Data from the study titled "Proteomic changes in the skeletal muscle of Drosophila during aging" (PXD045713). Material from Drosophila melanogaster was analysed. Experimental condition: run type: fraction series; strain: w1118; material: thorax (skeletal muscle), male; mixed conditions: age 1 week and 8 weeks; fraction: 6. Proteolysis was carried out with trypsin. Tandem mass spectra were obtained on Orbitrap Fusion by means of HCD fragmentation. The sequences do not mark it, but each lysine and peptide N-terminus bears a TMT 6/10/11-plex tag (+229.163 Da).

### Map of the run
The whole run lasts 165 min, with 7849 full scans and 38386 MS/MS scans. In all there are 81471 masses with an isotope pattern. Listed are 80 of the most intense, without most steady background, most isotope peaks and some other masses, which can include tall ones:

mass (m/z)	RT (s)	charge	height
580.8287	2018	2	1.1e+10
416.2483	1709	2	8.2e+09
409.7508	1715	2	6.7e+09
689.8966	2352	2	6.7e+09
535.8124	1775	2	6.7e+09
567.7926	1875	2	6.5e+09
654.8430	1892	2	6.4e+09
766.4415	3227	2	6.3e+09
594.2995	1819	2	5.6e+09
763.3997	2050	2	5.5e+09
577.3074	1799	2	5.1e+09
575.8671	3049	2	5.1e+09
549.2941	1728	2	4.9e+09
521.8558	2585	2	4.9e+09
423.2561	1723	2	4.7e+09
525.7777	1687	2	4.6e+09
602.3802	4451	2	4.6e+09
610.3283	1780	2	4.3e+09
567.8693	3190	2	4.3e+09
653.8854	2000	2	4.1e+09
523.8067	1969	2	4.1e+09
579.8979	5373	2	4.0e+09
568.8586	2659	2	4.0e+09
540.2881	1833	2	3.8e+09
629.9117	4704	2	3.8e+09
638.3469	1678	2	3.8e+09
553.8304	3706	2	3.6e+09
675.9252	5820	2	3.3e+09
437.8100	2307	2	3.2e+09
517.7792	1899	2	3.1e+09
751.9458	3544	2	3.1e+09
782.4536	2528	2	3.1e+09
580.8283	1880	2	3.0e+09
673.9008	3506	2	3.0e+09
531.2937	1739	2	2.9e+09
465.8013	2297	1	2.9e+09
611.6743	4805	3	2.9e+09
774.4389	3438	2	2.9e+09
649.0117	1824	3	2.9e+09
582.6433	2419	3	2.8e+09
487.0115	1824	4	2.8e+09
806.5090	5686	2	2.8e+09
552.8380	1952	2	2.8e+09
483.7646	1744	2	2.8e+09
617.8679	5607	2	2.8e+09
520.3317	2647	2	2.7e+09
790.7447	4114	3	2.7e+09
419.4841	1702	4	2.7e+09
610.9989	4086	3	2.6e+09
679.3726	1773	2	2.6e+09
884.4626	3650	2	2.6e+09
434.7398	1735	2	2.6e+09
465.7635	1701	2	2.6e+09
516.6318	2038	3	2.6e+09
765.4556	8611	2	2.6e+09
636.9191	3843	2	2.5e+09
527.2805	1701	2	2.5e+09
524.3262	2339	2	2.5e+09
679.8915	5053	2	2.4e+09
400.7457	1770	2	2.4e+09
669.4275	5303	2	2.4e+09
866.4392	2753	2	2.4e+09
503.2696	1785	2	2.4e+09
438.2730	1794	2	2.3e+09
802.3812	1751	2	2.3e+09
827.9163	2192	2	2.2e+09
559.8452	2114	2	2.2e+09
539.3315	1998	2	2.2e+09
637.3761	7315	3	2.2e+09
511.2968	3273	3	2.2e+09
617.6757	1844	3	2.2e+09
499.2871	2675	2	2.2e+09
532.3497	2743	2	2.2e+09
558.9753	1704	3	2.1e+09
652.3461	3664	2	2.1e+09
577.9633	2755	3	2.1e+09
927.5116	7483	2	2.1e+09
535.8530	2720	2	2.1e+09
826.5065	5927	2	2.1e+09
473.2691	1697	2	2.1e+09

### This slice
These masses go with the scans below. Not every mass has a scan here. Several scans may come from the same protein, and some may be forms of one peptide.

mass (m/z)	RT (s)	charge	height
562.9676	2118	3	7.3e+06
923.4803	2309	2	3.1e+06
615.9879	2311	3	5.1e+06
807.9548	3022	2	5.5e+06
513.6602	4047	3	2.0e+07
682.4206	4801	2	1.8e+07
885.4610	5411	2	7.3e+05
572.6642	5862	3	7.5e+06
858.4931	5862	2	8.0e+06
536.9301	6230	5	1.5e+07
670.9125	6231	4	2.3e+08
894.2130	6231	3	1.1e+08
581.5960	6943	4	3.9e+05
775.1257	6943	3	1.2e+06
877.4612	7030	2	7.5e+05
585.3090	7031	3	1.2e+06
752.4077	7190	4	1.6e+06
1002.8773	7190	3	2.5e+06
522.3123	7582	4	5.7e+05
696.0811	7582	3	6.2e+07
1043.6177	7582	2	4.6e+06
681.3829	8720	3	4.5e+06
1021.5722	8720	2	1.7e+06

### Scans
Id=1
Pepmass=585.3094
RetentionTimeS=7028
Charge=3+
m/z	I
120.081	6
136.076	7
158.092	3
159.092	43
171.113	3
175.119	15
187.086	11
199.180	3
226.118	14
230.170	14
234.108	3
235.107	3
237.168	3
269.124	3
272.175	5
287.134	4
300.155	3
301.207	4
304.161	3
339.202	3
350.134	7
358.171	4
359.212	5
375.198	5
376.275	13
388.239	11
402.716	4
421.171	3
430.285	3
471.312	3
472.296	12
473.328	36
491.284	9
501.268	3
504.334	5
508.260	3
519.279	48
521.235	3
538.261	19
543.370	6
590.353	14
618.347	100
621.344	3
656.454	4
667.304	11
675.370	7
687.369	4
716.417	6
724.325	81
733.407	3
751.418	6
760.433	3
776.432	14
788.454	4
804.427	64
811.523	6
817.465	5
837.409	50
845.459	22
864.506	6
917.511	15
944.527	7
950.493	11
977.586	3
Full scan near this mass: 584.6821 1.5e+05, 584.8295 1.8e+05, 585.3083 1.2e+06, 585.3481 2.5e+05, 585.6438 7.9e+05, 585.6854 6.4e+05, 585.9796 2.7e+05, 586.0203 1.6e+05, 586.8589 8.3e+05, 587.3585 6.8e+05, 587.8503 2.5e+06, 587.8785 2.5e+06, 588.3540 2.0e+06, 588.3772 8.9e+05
Fragment annotation:
* 175.119 = y1 +R
* 304.161 = y2 +E
* 375.198 = y3 +A
* 538.261 = y4 +Y
* 667.304 = y5 +E
* 724.325 = y6 +G
* 837.409 = y7 +I
* 950.493 = y8 +I
* 301.207 = b1 +A
* 388.239 = b2 +S
* 519.279 = b3 +M
* 618.347 = b4 +V
* 804.427 = b5 +W
* 917.511 = b6 +I
* 158.092 = y1-NH3
* 287.134 = y2-NH3
* 358.171 = y3-NH3
* 521.235 = y4-NH3
* 501.268 = b3-H2O
* 491.284 = a3
* 590.353 = a4
* 776.432 = a5
* 171.113 = int(IG)
* 235.107 = int(YA)
* 300.155 = int(IGE)
* 350.134 = int(GEY)
* 421.171 = int(GEYA)
* 136.076 = immonium Y
* 159.092 = immonium W
* 230.170 = cleaved tag
Peptide matches: {"ASMVWIIGEYAER": "99%"}

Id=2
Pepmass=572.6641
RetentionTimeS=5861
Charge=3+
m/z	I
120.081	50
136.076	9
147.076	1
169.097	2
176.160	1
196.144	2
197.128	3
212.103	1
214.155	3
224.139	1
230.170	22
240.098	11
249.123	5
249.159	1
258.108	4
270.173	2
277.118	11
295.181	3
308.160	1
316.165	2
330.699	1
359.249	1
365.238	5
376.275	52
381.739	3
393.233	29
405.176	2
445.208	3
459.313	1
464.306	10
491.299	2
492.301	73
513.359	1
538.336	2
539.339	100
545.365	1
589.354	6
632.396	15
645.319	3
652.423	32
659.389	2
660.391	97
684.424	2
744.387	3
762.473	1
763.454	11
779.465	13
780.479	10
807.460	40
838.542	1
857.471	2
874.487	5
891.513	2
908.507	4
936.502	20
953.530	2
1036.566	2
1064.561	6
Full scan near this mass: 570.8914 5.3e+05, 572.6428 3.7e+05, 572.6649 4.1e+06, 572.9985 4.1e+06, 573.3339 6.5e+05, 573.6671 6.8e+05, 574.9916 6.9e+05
Fragment annotation:
* 376.275 = y1 +K
* 539.339 = y2 +Y
* 270.173 = y2++
* 652.423 = y3 +L
* 780.479 = y4 +Q
* 393.233 = b1 +Y
* 492.301 = b2 +V
* 589.354 = b3 +P
* 660.391 = b4 +A
* 807.460 = b5 +F
* 936.502 = b6 +E
* 1064.561 = b7 +Q
* 359.249 = y1-NH3
* 762.473 = y4-H2O
* 763.454 = y4-NH3
* 891.513 = y5-H2O
* 365.238 = a1
* 464.306 = a2
* 632.396 = a4
* 779.465 = a5
* 908.507 = a6
* 1036.566 = a7
* 169.097 = int(PA)
* 197.128 = int(VP)
* 240.098 = int(EQ-H2O)
* 249.123 = int(FE-CO)
* 258.108 = int(EQ)
* 277.118 = int(FE)
* 316.165 = int(PAF)
* 405.176 = int(FEQ)
* 445.208 = int(PAFE)
* 120.081 = immonium F
* 136.076 = immonium Y
* 230.170 = cleaved tag
Peptide matches: {"YVPAFEQLYK": "99%"}

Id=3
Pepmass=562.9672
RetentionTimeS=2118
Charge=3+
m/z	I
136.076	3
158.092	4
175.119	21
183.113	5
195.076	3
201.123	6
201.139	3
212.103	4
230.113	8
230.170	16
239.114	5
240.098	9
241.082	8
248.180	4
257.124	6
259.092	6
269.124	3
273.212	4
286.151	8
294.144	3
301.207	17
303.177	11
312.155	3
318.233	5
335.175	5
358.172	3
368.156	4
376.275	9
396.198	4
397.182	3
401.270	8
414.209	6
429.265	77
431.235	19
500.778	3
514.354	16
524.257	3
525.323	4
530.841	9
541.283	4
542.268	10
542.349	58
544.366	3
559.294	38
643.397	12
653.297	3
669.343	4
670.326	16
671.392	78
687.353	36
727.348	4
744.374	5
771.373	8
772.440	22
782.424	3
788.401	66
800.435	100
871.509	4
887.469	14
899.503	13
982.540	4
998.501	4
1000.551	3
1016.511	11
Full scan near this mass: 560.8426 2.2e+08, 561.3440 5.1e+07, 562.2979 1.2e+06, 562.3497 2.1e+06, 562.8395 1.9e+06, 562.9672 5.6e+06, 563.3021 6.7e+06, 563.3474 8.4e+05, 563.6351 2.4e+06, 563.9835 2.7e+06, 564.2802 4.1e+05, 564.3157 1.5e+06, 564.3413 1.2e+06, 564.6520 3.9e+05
Fragment annotation:
* 175.119 = y1 +R
* 303.177 = y2 +Q
* 431.235 = y3 +Q
* 559.294 = y4 +Q
* 687.353 = y5 +Q
* 788.401 = y6 +T
* 887.469 = y7 +V
* 1016.511 = y8 +E
* 301.207 = b1 +A
* 429.265 = b2 +Q
* 542.349 = b3 +L
* 671.392 = b4 +E
* 800.435 = b5 +E
* 899.503 = b6 +V
* 1000.551 = b7 +T
* 158.092 = y1-NH3
* 286.151 = y2-NH3
* 414.209 = y3-NH3
* 541.283 = y4-H2O
* 542.268 = y4-NH3
* 670.326 = y5-NH3
* 771.373 = y6-NH3
* 998.501 = y8-H2O
* 525.323 = b3-NH3
* 782.424 = b5-H2O
* 982.540 = b7-H2O
* 273.212 = a1
* 401.270 = a2
* 514.354 = a3
* 643.397 = a4
* 772.440 = a5
* 871.509 = a6
* 183.113 = int(VT-H2O)
* 201.123 = int(VT)
* 212.103 = int(TQ-H2O)
* 230.113 = int(TQ)
* 241.082 = int(EE-H2O)
* 257.124 = int(QQ)
* 259.092 = int(EE)
* 358.172 = int(TQQ)
* 230.170 = cleaved tag
Peptide matches: {"AQLEEVTQQQQR": "90%"}

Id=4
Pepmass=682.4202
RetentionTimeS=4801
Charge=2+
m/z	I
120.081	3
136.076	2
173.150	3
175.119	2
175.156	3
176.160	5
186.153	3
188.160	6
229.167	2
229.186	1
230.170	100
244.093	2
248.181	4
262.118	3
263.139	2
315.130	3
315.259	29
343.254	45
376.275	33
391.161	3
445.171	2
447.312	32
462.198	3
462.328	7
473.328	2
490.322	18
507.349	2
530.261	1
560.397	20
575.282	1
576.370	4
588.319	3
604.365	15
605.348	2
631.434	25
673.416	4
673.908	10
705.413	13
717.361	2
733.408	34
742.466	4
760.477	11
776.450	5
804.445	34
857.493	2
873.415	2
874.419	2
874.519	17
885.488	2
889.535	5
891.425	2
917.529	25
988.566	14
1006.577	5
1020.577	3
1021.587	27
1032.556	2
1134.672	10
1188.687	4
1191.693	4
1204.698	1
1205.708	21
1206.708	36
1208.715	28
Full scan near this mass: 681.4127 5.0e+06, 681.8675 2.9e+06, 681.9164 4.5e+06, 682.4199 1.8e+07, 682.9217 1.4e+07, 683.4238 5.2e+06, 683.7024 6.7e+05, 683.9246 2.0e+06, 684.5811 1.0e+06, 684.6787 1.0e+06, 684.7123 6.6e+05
Fragment annotation:
* 376.275 = y1 +K
* 447.312 = y2 +A
* 560.397 = y3 +L
* 631.434 = y4 +A
* 760.477 = y5 +E
* 874.519 = y6 +N
* 1021.587 = y7 +F
* 343.254 = b1 +L
* 490.322 = b2 +F
* 604.365 = b3 +N
* 733.408 = b4 +E
* 804.445 = b5 +A
* 917.529 = b6 +L
* 988.566 = b7 +A
* 742.466 = y5-H2O
* 857.493 = y6-NH3
* 315.259 = a1
* 462.328 = a2
* 576.370 = a3
* 705.413 = a4
* 776.450 = a5
* 889.535 = a6
* 673.416 = precursor-H2O++
* 673.908 = precursor-NH3++
* 244.093 = int(NE)
* 262.118 = int(FN)
* 315.130 = int(NEA)
* 391.161 = int(FNE)
* 462.198 = int(FNEA)
* 120.081 = immonium F
* 230.170 = cleaved tag
Peptide matches: {"LFNEALAK": "99%"}

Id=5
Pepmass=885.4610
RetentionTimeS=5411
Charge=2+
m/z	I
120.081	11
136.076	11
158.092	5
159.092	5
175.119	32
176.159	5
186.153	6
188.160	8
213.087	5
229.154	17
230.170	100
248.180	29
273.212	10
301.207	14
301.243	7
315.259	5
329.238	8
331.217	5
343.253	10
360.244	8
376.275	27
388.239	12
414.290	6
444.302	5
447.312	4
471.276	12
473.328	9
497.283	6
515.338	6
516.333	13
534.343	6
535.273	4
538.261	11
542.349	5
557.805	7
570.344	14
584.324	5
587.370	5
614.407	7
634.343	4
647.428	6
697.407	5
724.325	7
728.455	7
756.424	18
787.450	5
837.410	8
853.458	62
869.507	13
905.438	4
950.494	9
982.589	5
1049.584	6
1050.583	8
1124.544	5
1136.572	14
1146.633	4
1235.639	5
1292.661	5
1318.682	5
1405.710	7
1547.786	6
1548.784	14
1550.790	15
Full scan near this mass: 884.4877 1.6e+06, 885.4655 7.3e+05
Compared with scan 1, this peptide measures about 16.00 Da heavier. The peaks in common include that scan's b1, b2, y1, y4, y6, y7 and y8. Shifted by that mass: scan 1's b3 to 535.273, b4 to 634.343.
Fragment annotation:
* 175.119 = y1 +R
* 538.261 = y4 +YAE
* 724.325 = y6 +GE
* 837.410 = y7 +I
* 950.494 = y8 +I
* 1136.572 = y9 +W
* 1235.639 = y10 +V
* 301.207 = b1 +A
* 388.239 = b2 +S
* 535.273 = b3 +M(ox)
* 634.343 = b4 +V
* 158.092 = y1-NH3
* 1318.682 = y11-CH4SO
* 1405.710 = y12-CH4SO
* 471.276 = b3-CH4SO
* 570.344 = b4-CH4SO
* 756.424 = b5-CH4SO
* 869.507 = b6-CH4SO
* 982.589 = b7-CH4SO
* 273.212 = a1
* 360.244 = a2
* 853.458 = precursor-CH4SO++
* 136.076 = immonium Y
* 159.092 = immonium W
* 230.170 = cleaved tag
Peptide matches: {"ASM(ox)VWIIGEYAER": "99%"}

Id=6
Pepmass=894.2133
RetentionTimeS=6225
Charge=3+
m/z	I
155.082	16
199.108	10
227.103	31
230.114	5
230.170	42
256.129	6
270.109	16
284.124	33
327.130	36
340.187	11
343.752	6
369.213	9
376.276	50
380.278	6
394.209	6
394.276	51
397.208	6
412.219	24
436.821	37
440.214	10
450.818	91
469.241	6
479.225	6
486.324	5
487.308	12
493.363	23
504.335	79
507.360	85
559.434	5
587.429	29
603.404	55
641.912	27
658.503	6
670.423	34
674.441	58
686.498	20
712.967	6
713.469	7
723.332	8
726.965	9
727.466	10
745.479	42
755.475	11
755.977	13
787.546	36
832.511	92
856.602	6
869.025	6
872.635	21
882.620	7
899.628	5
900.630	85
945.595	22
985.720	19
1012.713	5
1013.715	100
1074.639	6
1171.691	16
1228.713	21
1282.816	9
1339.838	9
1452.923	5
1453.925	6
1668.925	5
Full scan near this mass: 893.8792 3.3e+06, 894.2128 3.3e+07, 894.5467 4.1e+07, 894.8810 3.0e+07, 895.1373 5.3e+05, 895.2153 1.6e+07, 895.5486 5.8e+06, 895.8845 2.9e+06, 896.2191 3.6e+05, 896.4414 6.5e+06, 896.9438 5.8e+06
Fragment annotation:
* 376.276 = y1 +K
* 504.335 = y2 +Q
* 603.404 = y3 +V
* 674.441 = y4 +A
* 745.479 = y5 +A
* 832.511 = y6 +S
* 945.595 = y7 +I
* 1074.639 = y8 +E
* 1171.691 = y9 +P
* 1228.713 = y10 +G
* 587.429 = b1 +K
* 686.498 = b2 +V
* 343.752 = b2++
* 787.546 = b3 +T
* 394.276 = b3++
* 900.630 = b4 +L
* 450.818 = b4++
* 1013.715 = b5 +I
* 507.360 = b5++
* 1282.816 = b8 +PGD
* 641.912 = b8++
* 1339.838 = b9 +G
* 670.423 = b9++
* 1452.923 = b10 +I
* 726.965 = b10++
* 755.475 = b11++ +G
* 486.324 = y2-H2O
* 487.308 = y2-NH3
* 882.620 = b4-H2O
* 559.434 = a1
* 658.503 = a2
* 872.635 = a4
* 985.720 = a5
* 155.082 = int(PG)
* 199.108 = int(PE-CO)
* 227.103 = int(PE)
* 230.114 = int(SAA)
* 270.109 = int(PGD)
* 284.124 = int(GPE)
* 327.130 = int(PGDG)
* 340.187 = int(PEI)
* 397.208 = int(IGPE)
* 440.214 = int(PGDGI)
* 230.170 = cleaved tag
* 727.466 = b10++ 13C
* 755.977 = b11++ 13C
* 1453.925 = b10 13C
Peptide matches: {"KVTLIPGDGIGPEISAAVQK": "99%"}

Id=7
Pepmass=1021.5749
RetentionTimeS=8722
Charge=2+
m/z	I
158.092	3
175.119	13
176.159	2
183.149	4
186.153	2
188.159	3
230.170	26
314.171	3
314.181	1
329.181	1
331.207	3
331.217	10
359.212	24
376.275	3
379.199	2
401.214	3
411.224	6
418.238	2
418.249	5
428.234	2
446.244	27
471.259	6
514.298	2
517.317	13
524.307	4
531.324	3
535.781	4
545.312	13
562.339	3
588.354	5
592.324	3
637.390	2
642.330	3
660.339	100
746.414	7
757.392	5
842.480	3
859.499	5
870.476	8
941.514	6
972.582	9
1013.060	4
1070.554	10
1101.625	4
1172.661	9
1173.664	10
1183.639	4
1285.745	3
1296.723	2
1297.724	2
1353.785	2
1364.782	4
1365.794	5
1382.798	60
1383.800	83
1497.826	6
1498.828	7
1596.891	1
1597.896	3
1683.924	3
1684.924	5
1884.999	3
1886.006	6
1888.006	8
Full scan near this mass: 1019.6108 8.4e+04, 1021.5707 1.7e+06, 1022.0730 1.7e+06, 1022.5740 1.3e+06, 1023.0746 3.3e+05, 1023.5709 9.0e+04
Fragment annotation:
* 175.119 = y1 +R
* 331.207 = y3 +GV
* 418.238 = y4 +S
* 531.324 = y5 +L
* 746.414 = y7 +SQ
* 859.499 = y8 +L
* 972.582 = y9 +L
* 1101.625 = y10 +E
* 1172.661 = y11 +A
* 1285.745 = y12 +I
* 1382.798 = y13 +P
* 1497.826 = y14 +D
* 1596.891 = y15 +V
* 1683.924 = y16 +S
* 359.212 = b1 +E
* 446.244 = b2 +S
* 545.312 = b3 +V
* 660.339 = b4 +D
* 757.392 = b5 +P
* 870.476 = b6 +I
* 941.514 = b7 +A
* 1070.554 = b8 +E
* 1183.639 = b9 +L
* 1296.723 = b10 +L
* 158.092 = y1-NH3
* 314.181 = y3-NH3
* 401.214 = y4-NH3
* 514.298 = y5-NH3
* 1364.782 = y13-H2O
* 428.234 = b2-H2O
* 642.330 = b4-H2O
* 331.217 = a1
* 418.249 = a2
* 517.317 = a3
* 842.480 = a6
* 1013.060 = precursor-NH3++
* 314.171 = int(IAE)
* 329.181 = int(LSQ)
* 411.224 = int(PIAE)
* 524.307 = int(PIAEL)
* 637.390 = int(PIAELL)
* 230.170 = cleaved tag
* 1173.664 = y11 13C
* 1297.724 = b10 13C
* 1365.794 = y13-H2O 13C
* 1383.800 = y13 13C
* 1498.828 = y14 13C
* 1684.924 = y16 13C
Peptide matches: {"ESVDPIAELLSQLSGVR": "99%"}

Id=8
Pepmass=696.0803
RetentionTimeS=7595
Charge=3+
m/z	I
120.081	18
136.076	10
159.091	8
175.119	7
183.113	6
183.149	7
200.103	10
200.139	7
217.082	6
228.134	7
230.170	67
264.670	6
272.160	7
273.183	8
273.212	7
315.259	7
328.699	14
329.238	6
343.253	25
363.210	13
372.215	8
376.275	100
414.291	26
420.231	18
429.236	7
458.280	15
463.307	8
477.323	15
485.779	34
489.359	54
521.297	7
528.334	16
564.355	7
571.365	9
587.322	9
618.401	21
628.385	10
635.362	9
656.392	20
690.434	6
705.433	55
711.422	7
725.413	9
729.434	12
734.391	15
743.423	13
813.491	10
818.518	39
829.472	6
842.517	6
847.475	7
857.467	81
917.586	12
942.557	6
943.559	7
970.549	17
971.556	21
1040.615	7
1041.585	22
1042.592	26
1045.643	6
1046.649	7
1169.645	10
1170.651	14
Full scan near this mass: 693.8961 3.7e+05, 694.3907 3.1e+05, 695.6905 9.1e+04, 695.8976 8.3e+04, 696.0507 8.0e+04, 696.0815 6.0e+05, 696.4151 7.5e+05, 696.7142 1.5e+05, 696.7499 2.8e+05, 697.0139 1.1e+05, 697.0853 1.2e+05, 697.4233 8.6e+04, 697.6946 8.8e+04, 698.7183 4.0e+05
Fragment annotation:
* 376.275 = y1 +K
* 489.359 = y2 +L
* 618.401 = y3 +E
* 705.433 = y4 +S
* 818.518 = y5 +L
* 917.586 = y6 +V
* 1045.643 = y7 +Q
* 343.253 = b1 +L
* 414.291 = b2 +A
* 528.334 = b3 +N
* 656.392 = b4 +Q
* 743.423 = b5 +S
* 857.467 = b6 +N
* 970.549 = b7 +I
* 1041.585 = b8 +A
* 1169.645 = b9 +Q
* 725.413 = b5-H2O
* 315.259 = a1
* 829.472 = a6
* 942.557 = a7
* 200.103 = int(AQ)
* 200.139 = int(NI-CO)
* 217.082 = int(SE)
* 228.134 = int(NI)
* 429.236 = int(VLSE)
* 230.170 = cleaved tag
* 943.559 = a7 13C
* 1042.592 = b8 13C
* 1046.649 = y7 13C
* 1170.651 = b9 13C
Peptide matches: {"LANQSNIAQVLSELK": "99%"}

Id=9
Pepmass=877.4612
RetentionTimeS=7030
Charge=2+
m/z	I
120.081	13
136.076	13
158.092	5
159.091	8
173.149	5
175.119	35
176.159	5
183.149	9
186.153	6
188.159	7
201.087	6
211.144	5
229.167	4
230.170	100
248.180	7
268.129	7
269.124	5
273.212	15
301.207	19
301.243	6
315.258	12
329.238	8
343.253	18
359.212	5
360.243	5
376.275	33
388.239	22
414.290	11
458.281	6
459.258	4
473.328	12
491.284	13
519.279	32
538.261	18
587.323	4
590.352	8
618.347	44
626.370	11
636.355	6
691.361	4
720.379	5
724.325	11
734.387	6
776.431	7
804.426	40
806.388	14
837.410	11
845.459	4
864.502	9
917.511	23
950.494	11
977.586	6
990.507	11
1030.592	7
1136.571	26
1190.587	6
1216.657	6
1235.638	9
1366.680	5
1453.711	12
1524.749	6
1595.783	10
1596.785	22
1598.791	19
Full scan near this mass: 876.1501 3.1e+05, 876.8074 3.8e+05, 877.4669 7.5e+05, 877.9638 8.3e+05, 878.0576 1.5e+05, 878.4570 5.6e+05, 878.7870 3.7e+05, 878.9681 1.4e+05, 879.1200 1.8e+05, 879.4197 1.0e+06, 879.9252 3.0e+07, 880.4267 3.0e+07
Same neutral mass as scan 1, at another charge and at about the same time. Recurring here: that scan's b4, b5, b6, y1, y4, y6, y7 and y8.
Fragment annotation:
* 175.119 = y1 +R
* 538.261 = y4 +YAE
* 724.325 = y6 +GE
* 837.410 = y7 +I
* 950.494 = y8 +I
* 1136.571 = y9 +W
* 1235.638 = y10 +V
* 1366.680 = y11 +M
* 1453.711 = y12 +S
* 301.207 = b1 +A
* 388.239 = b2 +S
* 519.279 = b3 +M
* 618.347 = b4 +V
* 804.426 = b5 +W
* 917.511 = b6 +I
* 1030.592 = b7 +I
* 1216.657 = b9 +GE
* 158.092 = y1-NH3
* 273.212 = a1
* 360.243 = a2
* 491.284 = a3
* 590.352 = a4
* 776.431 = a5
* 201.087 = int(AE)
* 136.076 = immonium Y
* 159.091 = immonium W
* 230.170 = cleaved tag
Peptide matches: {"ASMVWIIGEYAER": "99%"}

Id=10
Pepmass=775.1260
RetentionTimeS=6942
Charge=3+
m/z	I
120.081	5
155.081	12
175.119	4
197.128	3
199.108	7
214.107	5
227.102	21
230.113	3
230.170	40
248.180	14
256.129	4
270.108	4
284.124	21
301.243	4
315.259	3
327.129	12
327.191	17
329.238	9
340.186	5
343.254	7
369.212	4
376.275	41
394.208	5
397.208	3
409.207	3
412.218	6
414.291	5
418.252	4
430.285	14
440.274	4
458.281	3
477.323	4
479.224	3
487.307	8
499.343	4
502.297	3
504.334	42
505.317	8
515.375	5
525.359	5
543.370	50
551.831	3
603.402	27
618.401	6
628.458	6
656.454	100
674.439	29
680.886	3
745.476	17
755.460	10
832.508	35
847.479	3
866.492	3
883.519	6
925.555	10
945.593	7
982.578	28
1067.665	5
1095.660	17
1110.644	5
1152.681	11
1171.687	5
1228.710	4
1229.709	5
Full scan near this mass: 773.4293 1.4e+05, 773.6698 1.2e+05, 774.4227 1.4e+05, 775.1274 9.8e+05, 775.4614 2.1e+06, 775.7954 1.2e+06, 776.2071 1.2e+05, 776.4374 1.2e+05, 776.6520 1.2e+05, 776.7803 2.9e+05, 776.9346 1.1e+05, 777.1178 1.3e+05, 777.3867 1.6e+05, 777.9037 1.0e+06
Against scan 6, this peptide measures about 357.26 Da lighter. The peaks in common include scan 6's y2, y3, y4, y5, y6, y7, y9 and y10. Shifted by that mass: that scan's b2 to 329.238 (b1 here), b3 to 430.285 (b2 here), b4 to 543.370 (b3 here), b5 to 656.454 (b4 here), b8 to 925.555 (b7 here).
Fragment annotation:
* 376.275 = y1 +K
* 504.334 = y2 +Q
* 603.402 = y3 +V
* 674.439 = y4 +A
* 745.476 = y5 +A
* 832.508 = y6 +S
* 945.593 = y7 +I
* 1171.687 = y9 +PE
* 1228.710 = y10 +G
* 329.238 = b1 +V
* 430.285 = b2 +T
* 543.370 = b3 +L
* 656.454 = b4 +I
* 925.555 = b7 +PGD
* 982.578 = b8 +G
* 1095.660 = b9 +I
* 1152.681 = b10 +G
* 487.307 = y2-NH3
* 525.359 = b3-H2O
* 301.243 = a1
* 515.375 = a3
* 628.458 = a4
* 1067.665 = a9
* 155.081 = int(PG)
* 199.108 = int(PE-CO)
* 227.102 = int(PE)
* 230.113 = int(SAA)
* 270.108 = int(PGD)
* 284.124 = int(GPE)
* 327.129 = int(PGDG)
* 340.186 = int(PEI)
* 397.208 = int(IGPE)
* 230.170 = cleaved tag
* 1229.709 = y10 13C
Peptide matches: {"VTLIPGDGIGPEISAAVQK": "99%"}

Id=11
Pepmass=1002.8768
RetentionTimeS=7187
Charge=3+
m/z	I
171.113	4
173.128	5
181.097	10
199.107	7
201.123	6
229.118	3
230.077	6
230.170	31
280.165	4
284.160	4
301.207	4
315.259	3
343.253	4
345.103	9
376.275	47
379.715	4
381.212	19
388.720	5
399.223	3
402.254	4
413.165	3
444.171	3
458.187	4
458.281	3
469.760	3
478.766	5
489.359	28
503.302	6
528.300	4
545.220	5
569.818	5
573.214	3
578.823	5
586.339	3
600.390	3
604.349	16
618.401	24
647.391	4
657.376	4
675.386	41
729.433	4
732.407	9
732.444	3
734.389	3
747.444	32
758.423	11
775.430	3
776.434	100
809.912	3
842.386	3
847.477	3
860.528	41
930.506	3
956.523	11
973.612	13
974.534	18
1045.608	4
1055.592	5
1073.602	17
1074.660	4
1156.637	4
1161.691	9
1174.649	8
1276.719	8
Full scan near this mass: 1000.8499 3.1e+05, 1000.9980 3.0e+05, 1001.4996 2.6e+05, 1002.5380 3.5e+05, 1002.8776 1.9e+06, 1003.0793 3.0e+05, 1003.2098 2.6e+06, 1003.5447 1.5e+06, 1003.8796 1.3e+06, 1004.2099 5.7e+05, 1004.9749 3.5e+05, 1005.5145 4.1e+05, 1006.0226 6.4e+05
Fragment annotation:
* 376.275 = y1 +K
* 489.359 = y2 +L
* 618.401 = y3 +E
* 747.444 = y4 +E
* 860.528 = y5 +I
* 973.612 = y6 +I
* 1074.660 = y7 +T
* 1161.691 = y8 +S
* 1276.719 = y9 +D
* 301.207 = b1 +A
* 402.254 = b2 +T
* 503.302 = b3 +T
* 604.349 = b4 +T
* 675.386 = b5 +A
* 776.434 = b6 +T
* 974.534 = b8 +PT
* 1073.602 = b9 +V
* 1174.649 = b10 +T
* 600.390 = y3-H2O
* 729.433 = y4-H2O
* 586.339 = b4-H2O
* 657.376 = b5-H2O
* 758.423 = b6-H2O
* 956.523 = b8-H2O
* 1055.592 = b9-H2O
* 1156.637 = b10-H2O
* 647.391 = a5
* 1045.608 = a9
* 171.113 = int(TP-CO)
* 173.128 = int(TV-CO)
* 181.097 = int(TP-H2O)
* 199.107 = int(TP)
* 201.123 = int(TV)
* 229.118 = int(DL)
* 230.077 = int(DN)
* 345.103 = int(DND)
* 399.223 = int(TPTV)
* 444.171 = int(VDND)
* 458.187 = int(DNDL)
* 230.170 = cleaved tag
Peptide matches: {"ATTTATPTVTVDNDLDSTIIEELK": "99%"}

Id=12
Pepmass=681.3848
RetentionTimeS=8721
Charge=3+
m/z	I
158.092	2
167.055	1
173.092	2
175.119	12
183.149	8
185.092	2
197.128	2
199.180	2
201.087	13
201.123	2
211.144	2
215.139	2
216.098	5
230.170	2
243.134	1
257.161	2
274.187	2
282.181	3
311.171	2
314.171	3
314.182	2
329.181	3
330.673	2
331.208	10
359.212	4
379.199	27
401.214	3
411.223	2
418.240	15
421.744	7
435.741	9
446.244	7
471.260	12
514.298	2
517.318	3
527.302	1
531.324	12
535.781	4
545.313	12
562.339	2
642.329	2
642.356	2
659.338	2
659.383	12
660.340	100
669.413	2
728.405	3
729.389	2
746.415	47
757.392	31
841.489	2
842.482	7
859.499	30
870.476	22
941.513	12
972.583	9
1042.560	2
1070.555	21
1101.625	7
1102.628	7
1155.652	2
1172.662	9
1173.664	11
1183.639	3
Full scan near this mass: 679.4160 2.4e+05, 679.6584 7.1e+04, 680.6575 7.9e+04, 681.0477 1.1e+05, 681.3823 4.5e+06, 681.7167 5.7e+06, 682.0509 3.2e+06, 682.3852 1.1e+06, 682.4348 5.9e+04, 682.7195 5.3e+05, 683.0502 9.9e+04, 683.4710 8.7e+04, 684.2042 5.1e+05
The same neutral mass as scan 7, at another charge and at about the same time. Shared peaks include scan 7's y3, y4, y5, y7, y8, y9, y10 and y11.
Fragment annotation:
* 175.119 = y1 +R
* 274.187 = y2 +V
* 331.208 = y3 +G
* 418.240 = y4 +S
* 531.324 = y5 +L
* 659.383 = y6 +Q
* 746.415 = y7 +S
* 859.499 = y8 +L
* 972.583 = y9 +L
* 1101.625 = y10 +E
* 1172.662 = y11 +A
* 359.212 = b1 +E
* 446.244 = b2 +S
* 545.313 = b3 +V
* 660.340 = b4 +D
* 757.392 = b5 +P
* 870.476 = b6 +I
* 941.513 = b7 +A
* 1070.555 = b8 +E
* 1183.639 = b9 +L
* 158.092 = y1-NH3
* 257.161 = y2-NH3
* 314.182 = y3-NH3
* 401.214 = y4-NH3
* 514.298 = y5-NH3
* 642.356 = y6-NH3
* 728.405 = y7-H2O
* 729.389 = y7-NH3
* 841.489 = y8-H2O
* 421.744 = y8-NH3++
* 527.302 = b3-H2O
* 642.329 = b4-H2O
* 517.318 = a3
* 842.482 = a6
* 1042.560 = a8
* 1155.652 = a9
* 173.092 = int(AE-CO)
* 183.149 = int(PI-CO)
* 201.087 = int(AE)
* 201.123 = int(LS)
* 211.144 = int(PI)
* 215.139 = int(EL-CO)
* 216.098 = int(SQ)
* 243.134 = int(EL)
* 282.181 = int(PIA)
* 311.171 = int(LSQ-H2O)
* 314.171 = int(IAE)
* 329.181 = int(LSQ)
* 411.223 = int(PIAE)
* 230.170 = cleaved tag
* 1102.628 = y10 13C
* 1173.664 = y11 13C
Peptide matches: {"ESVDPIAELLSQLSGVR": "99%"}

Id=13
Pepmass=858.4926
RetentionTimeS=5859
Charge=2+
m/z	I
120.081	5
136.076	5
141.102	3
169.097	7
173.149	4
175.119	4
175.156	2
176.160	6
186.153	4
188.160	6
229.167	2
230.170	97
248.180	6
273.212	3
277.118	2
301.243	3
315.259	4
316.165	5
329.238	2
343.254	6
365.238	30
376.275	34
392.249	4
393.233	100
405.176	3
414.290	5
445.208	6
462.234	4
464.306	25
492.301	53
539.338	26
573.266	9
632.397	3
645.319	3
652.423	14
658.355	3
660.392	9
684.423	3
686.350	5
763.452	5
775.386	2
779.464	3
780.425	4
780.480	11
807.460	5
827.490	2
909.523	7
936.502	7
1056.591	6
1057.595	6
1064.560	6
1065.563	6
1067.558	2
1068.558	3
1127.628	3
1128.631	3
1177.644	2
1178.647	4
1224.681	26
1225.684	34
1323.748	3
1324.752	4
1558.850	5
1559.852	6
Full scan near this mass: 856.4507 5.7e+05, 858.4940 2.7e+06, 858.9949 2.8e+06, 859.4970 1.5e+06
The same neutral mass as scan 2, in a different charge state and at about the same time. Shared peaks include that scan's b4, b5, b6, b7, y1, y2, y3 and y4.
Fragment annotation:
* 376.275 = y1 +K
* 539.338 = y2 +Y
* 652.423 = y3 +L
* 780.480 = y4 +Q
* 909.523 = y5 +E
* 1056.591 = y6 +F
* 1127.628 = y7 +A
* 1224.681 = y8 +P
* 1323.748 = y9 +V
* 393.233 = b1 +Y
* 492.301 = b2 +V
* 660.392 = b4 +PA
* 807.460 = b5 +F
* 936.502 = b6 +E
* 1064.560 = b7 +Q
* 1177.644 = b8 +L
* 763.452 = y4-NH3
* 365.238 = a1
* 464.306 = a2
* 632.397 = a4
* 779.464 = a5
* 141.102 = int(PA-CO)
* 169.097 = int(PA)
* 277.118 = int(FE)
* 316.165 = int(PAF)
* 405.176 = int(FEQ)
* 445.208 = int(PAFE)
* 573.266 = int(PAFEQ)
* 686.350 = int(PAFEQL)
* 120.081 = immonium F
* 136.076 = immonium Y
* 230.170 = cleaved tag
* 1057.595 = y6 13C
* 1065.563 = b7 13C
* 1128.631 = y7 13C
* 1225.684 = y8 13C
* 1324.752 = y9 13C
Peptide matches: {"YVPAFEQLYK": "99%"}

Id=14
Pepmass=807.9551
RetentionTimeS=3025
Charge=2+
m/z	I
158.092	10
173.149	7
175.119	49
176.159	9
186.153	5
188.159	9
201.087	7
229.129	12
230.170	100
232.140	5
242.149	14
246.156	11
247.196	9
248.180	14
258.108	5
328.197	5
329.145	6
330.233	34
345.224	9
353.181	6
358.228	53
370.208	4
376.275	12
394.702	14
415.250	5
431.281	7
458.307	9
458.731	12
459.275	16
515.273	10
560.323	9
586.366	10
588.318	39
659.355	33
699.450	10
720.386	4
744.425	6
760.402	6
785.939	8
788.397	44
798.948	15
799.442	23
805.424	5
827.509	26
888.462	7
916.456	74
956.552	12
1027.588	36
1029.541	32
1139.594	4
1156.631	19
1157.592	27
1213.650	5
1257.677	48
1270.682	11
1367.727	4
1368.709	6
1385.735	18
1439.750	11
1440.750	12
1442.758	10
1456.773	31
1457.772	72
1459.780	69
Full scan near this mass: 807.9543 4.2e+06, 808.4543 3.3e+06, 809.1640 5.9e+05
Fragment annotation:
* 175.119 = y1 +R
* 246.156 = y2 +A
* 345.224 = y3 +V
* 458.307 = y4 +L
* 586.366 = y5 +Q
* 699.450 = y6 +L
* 827.509 = y7 +Q
* 956.552 = y8 +E
* 1027.588 = y9 +A
* 1156.631 = y10 +E
* 1257.677 = y11 +T
* 358.228 = b1 +Q
* 459.275 = b2 +T
* 588.318 = b3 +E
* 659.355 = b4 +A
* 788.397 = b5 +E
* 916.456 = b6 +Q
* 1029.541 = b7 +L
* 1157.592 = b8 +Q
* 1270.682 = b9 +L
* 158.092 = y1-NH3
* 229.129 = y2-NH3
* 328.197 = y3-NH3
* 1139.594 = b8-H2O
* 330.233 = a1
* 431.281 = a2
* 560.323 = a3
* 760.402 = a5
* 888.462 = a6
* 798.948 = precursor-H2O++
* 799.442 = precursor-NH3++
* 201.087 = int(EA)
* 242.149 = int(QL)
* 258.108 = int(EQ)
* 329.145 = int(AEQ)
* 370.208 = int(QLQ)
* 230.170 = cleaved tag
Peptide matches: {"QTEAEQLQLVAR": "99%"}

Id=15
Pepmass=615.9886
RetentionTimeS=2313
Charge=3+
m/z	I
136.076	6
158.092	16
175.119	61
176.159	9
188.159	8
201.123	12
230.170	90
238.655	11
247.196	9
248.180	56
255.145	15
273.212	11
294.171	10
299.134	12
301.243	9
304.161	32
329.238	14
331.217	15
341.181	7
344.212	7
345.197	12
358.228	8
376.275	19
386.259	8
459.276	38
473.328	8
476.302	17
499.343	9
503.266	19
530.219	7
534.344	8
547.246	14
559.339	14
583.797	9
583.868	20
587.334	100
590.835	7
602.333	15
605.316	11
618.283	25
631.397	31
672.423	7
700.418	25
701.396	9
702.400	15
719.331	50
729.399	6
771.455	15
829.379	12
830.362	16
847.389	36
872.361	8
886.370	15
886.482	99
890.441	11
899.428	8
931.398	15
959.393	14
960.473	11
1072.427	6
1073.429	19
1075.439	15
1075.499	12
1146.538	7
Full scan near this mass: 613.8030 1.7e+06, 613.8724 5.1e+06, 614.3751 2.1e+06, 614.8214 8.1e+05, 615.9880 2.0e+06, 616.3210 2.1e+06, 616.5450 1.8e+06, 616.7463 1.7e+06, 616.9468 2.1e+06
Fragment annotation:
* 175.119 = y1 +R
* 304.161 = y2 +E
* 547.246 = y4 +NE
* 618.283 = y5 +A
* 719.331 = y6 +T
* 847.389 = y7 +Q
* 960.473 = y8 +I
* 1075.499 = y9 +D
* 1146.538 = y10 +A
* 331.217 = b1 +T
* 459.276 = b2 +Q
* 587.334 = b3 +Q
* 700.418 = b4 +L
* 771.455 = b5 +A
* 886.482 = b6 +D
* 158.092 = y1-NH3
* 530.219 = y4-NH3
* 829.379 = y7-H2O
* 830.362 = y7-NH3
* 559.339 = a3
* 672.423 = a4
* 230.170 = cleaved tag
Peptide matches: {"TQQLADIQTANEER": "99%"}

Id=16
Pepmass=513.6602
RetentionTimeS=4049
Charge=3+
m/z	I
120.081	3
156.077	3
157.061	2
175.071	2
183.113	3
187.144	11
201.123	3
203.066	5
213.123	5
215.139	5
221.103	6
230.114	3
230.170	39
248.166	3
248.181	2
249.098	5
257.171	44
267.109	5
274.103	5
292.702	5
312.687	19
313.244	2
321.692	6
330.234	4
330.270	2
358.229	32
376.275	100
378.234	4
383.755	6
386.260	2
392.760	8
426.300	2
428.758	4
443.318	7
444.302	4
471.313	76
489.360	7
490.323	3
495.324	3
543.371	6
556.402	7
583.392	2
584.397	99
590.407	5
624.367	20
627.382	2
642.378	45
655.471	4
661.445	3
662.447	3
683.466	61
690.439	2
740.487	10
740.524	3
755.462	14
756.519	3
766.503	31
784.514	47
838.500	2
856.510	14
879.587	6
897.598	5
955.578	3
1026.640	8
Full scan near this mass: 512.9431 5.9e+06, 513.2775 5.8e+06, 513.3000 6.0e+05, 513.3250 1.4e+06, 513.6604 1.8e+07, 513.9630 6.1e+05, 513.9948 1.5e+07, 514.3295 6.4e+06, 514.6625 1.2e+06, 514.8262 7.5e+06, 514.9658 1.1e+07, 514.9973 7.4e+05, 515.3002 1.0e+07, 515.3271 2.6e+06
Fragment annotation:
* 376.275 = y1 +K
* 257.171 = y2++ +H
* 642.378 = y3 +E
* 321.692 = y3++
* 755.462 = y4 +I
* 378.234 = y4++
* 856.510 = y5 +T
* 428.758 = y5++
* 955.578 = y6 +V
* 358.229 = b1 +Q
* 471.313 = b2 +L
* 584.397 = b3 +L
* 683.466 = b4 +V
* 784.514 = b5 +T
* 897.598 = b6 +I
* 1026.640 = b7 +E
* 495.324 = y2-H2O
* 624.367 = y3-H2O
* 312.687 = y3-H2O++
* 838.500 = y5-H2O
* 766.503 = b5-H2O
* 879.587 = b6-H2O
* 330.234 = a1
* 443.318 = a2
* 556.402 = a3
* 655.471 = a4
* 756.519 = a5
* 183.113 = int(VT-H2O)
* 187.144 = int(TI-CO)
* 201.123 = int(VT)
* 215.139 = int(TI)
* 249.098 = int(EH-H2O)
* 267.109 = int(EH)
* 230.170 = cleaved tag
Peptide matches: {"QLLVTIEHK": "99%"}

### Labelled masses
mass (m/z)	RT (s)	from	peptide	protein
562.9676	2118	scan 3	AQLEEVTQQQQR	lva
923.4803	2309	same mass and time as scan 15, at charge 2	TQQLADIQTANEER	lva
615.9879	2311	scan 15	TQQLADIQTANEER	lva
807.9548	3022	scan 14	QTEAEQLQLVAR	lva
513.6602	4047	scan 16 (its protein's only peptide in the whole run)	QLLVTIEHK	Capr (rests on one peptide)
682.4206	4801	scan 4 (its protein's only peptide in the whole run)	LFNEALAK	IRSp53 (rests on one peptide)
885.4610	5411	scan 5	ASM(ox)VWIIGEYAER	AP-1-2beta
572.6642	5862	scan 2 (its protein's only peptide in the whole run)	YVPAFEQLYK	FI23918p1 (Q9VGJ7) (rests on one peptide)
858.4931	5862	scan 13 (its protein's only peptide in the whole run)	YVPAFEQLYK	FI23918p1 (Q9VGJ7) (rests on one peptide)
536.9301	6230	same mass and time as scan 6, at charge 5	KVTLIPGDGIGPEISAAVQK	Idh3a
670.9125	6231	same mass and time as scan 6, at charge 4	KVTLIPGDGIGPEISAAVQK	Idh3a
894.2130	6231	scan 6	KVTLIPGDGIGPEISAAVQK	Idh3a
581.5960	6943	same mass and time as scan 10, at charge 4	VTLIPGDGIGPEISAAVQK	Idh3a
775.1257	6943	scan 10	VTLIPGDGIGPEISAAVQK	Idh3a
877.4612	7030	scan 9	ASMVWIIGEYAER	AP-1-2beta
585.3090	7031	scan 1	ASMVWIIGEYAER	AP-1-2beta
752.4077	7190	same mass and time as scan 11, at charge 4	ATTTATPTVTVDNDLDSTIIEELK	lva
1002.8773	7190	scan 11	ATTTATPTVTVDNDLDSTIIEELK	lva
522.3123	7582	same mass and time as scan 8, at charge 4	LANQSNIAQVLSELK	AP-1-2beta
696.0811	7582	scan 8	LANQSNIAQVLSELK	AP-1-2beta
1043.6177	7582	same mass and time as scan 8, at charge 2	LANQSNIAQVLSELK	AP-1-2beta
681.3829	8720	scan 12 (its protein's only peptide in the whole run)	ESVDPIAELLSQLSGVR	Kcmf1 (rests on one peptide)
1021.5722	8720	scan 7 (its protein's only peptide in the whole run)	ESVDPIAELLSQLSGVR	Kcmf1 (rests on one peptide)

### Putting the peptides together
- Scans 1, 5, 8 and 9: 2 peptides of AP complex subunit beta (AP-1-2beta, Q24253). These scans cover residues 346-360 and 447-459 of its 921 residues.
- Scans 3, 11, 14 and 15: 4 peptides of Protein lava lamp (lva, Q8MSS1). These scans cover residues 914-925, 1839-1852, 1990-2013 and 2481-2492 of its 2779 residues.
- Scans 6 and 10: 2 peptides of Probable isocitrate dehydrogenase [NAD] subunit alpha, mitochondrial (Idh3a, Q9VWH4). These scans cover residues 49-68 of its 377 residues.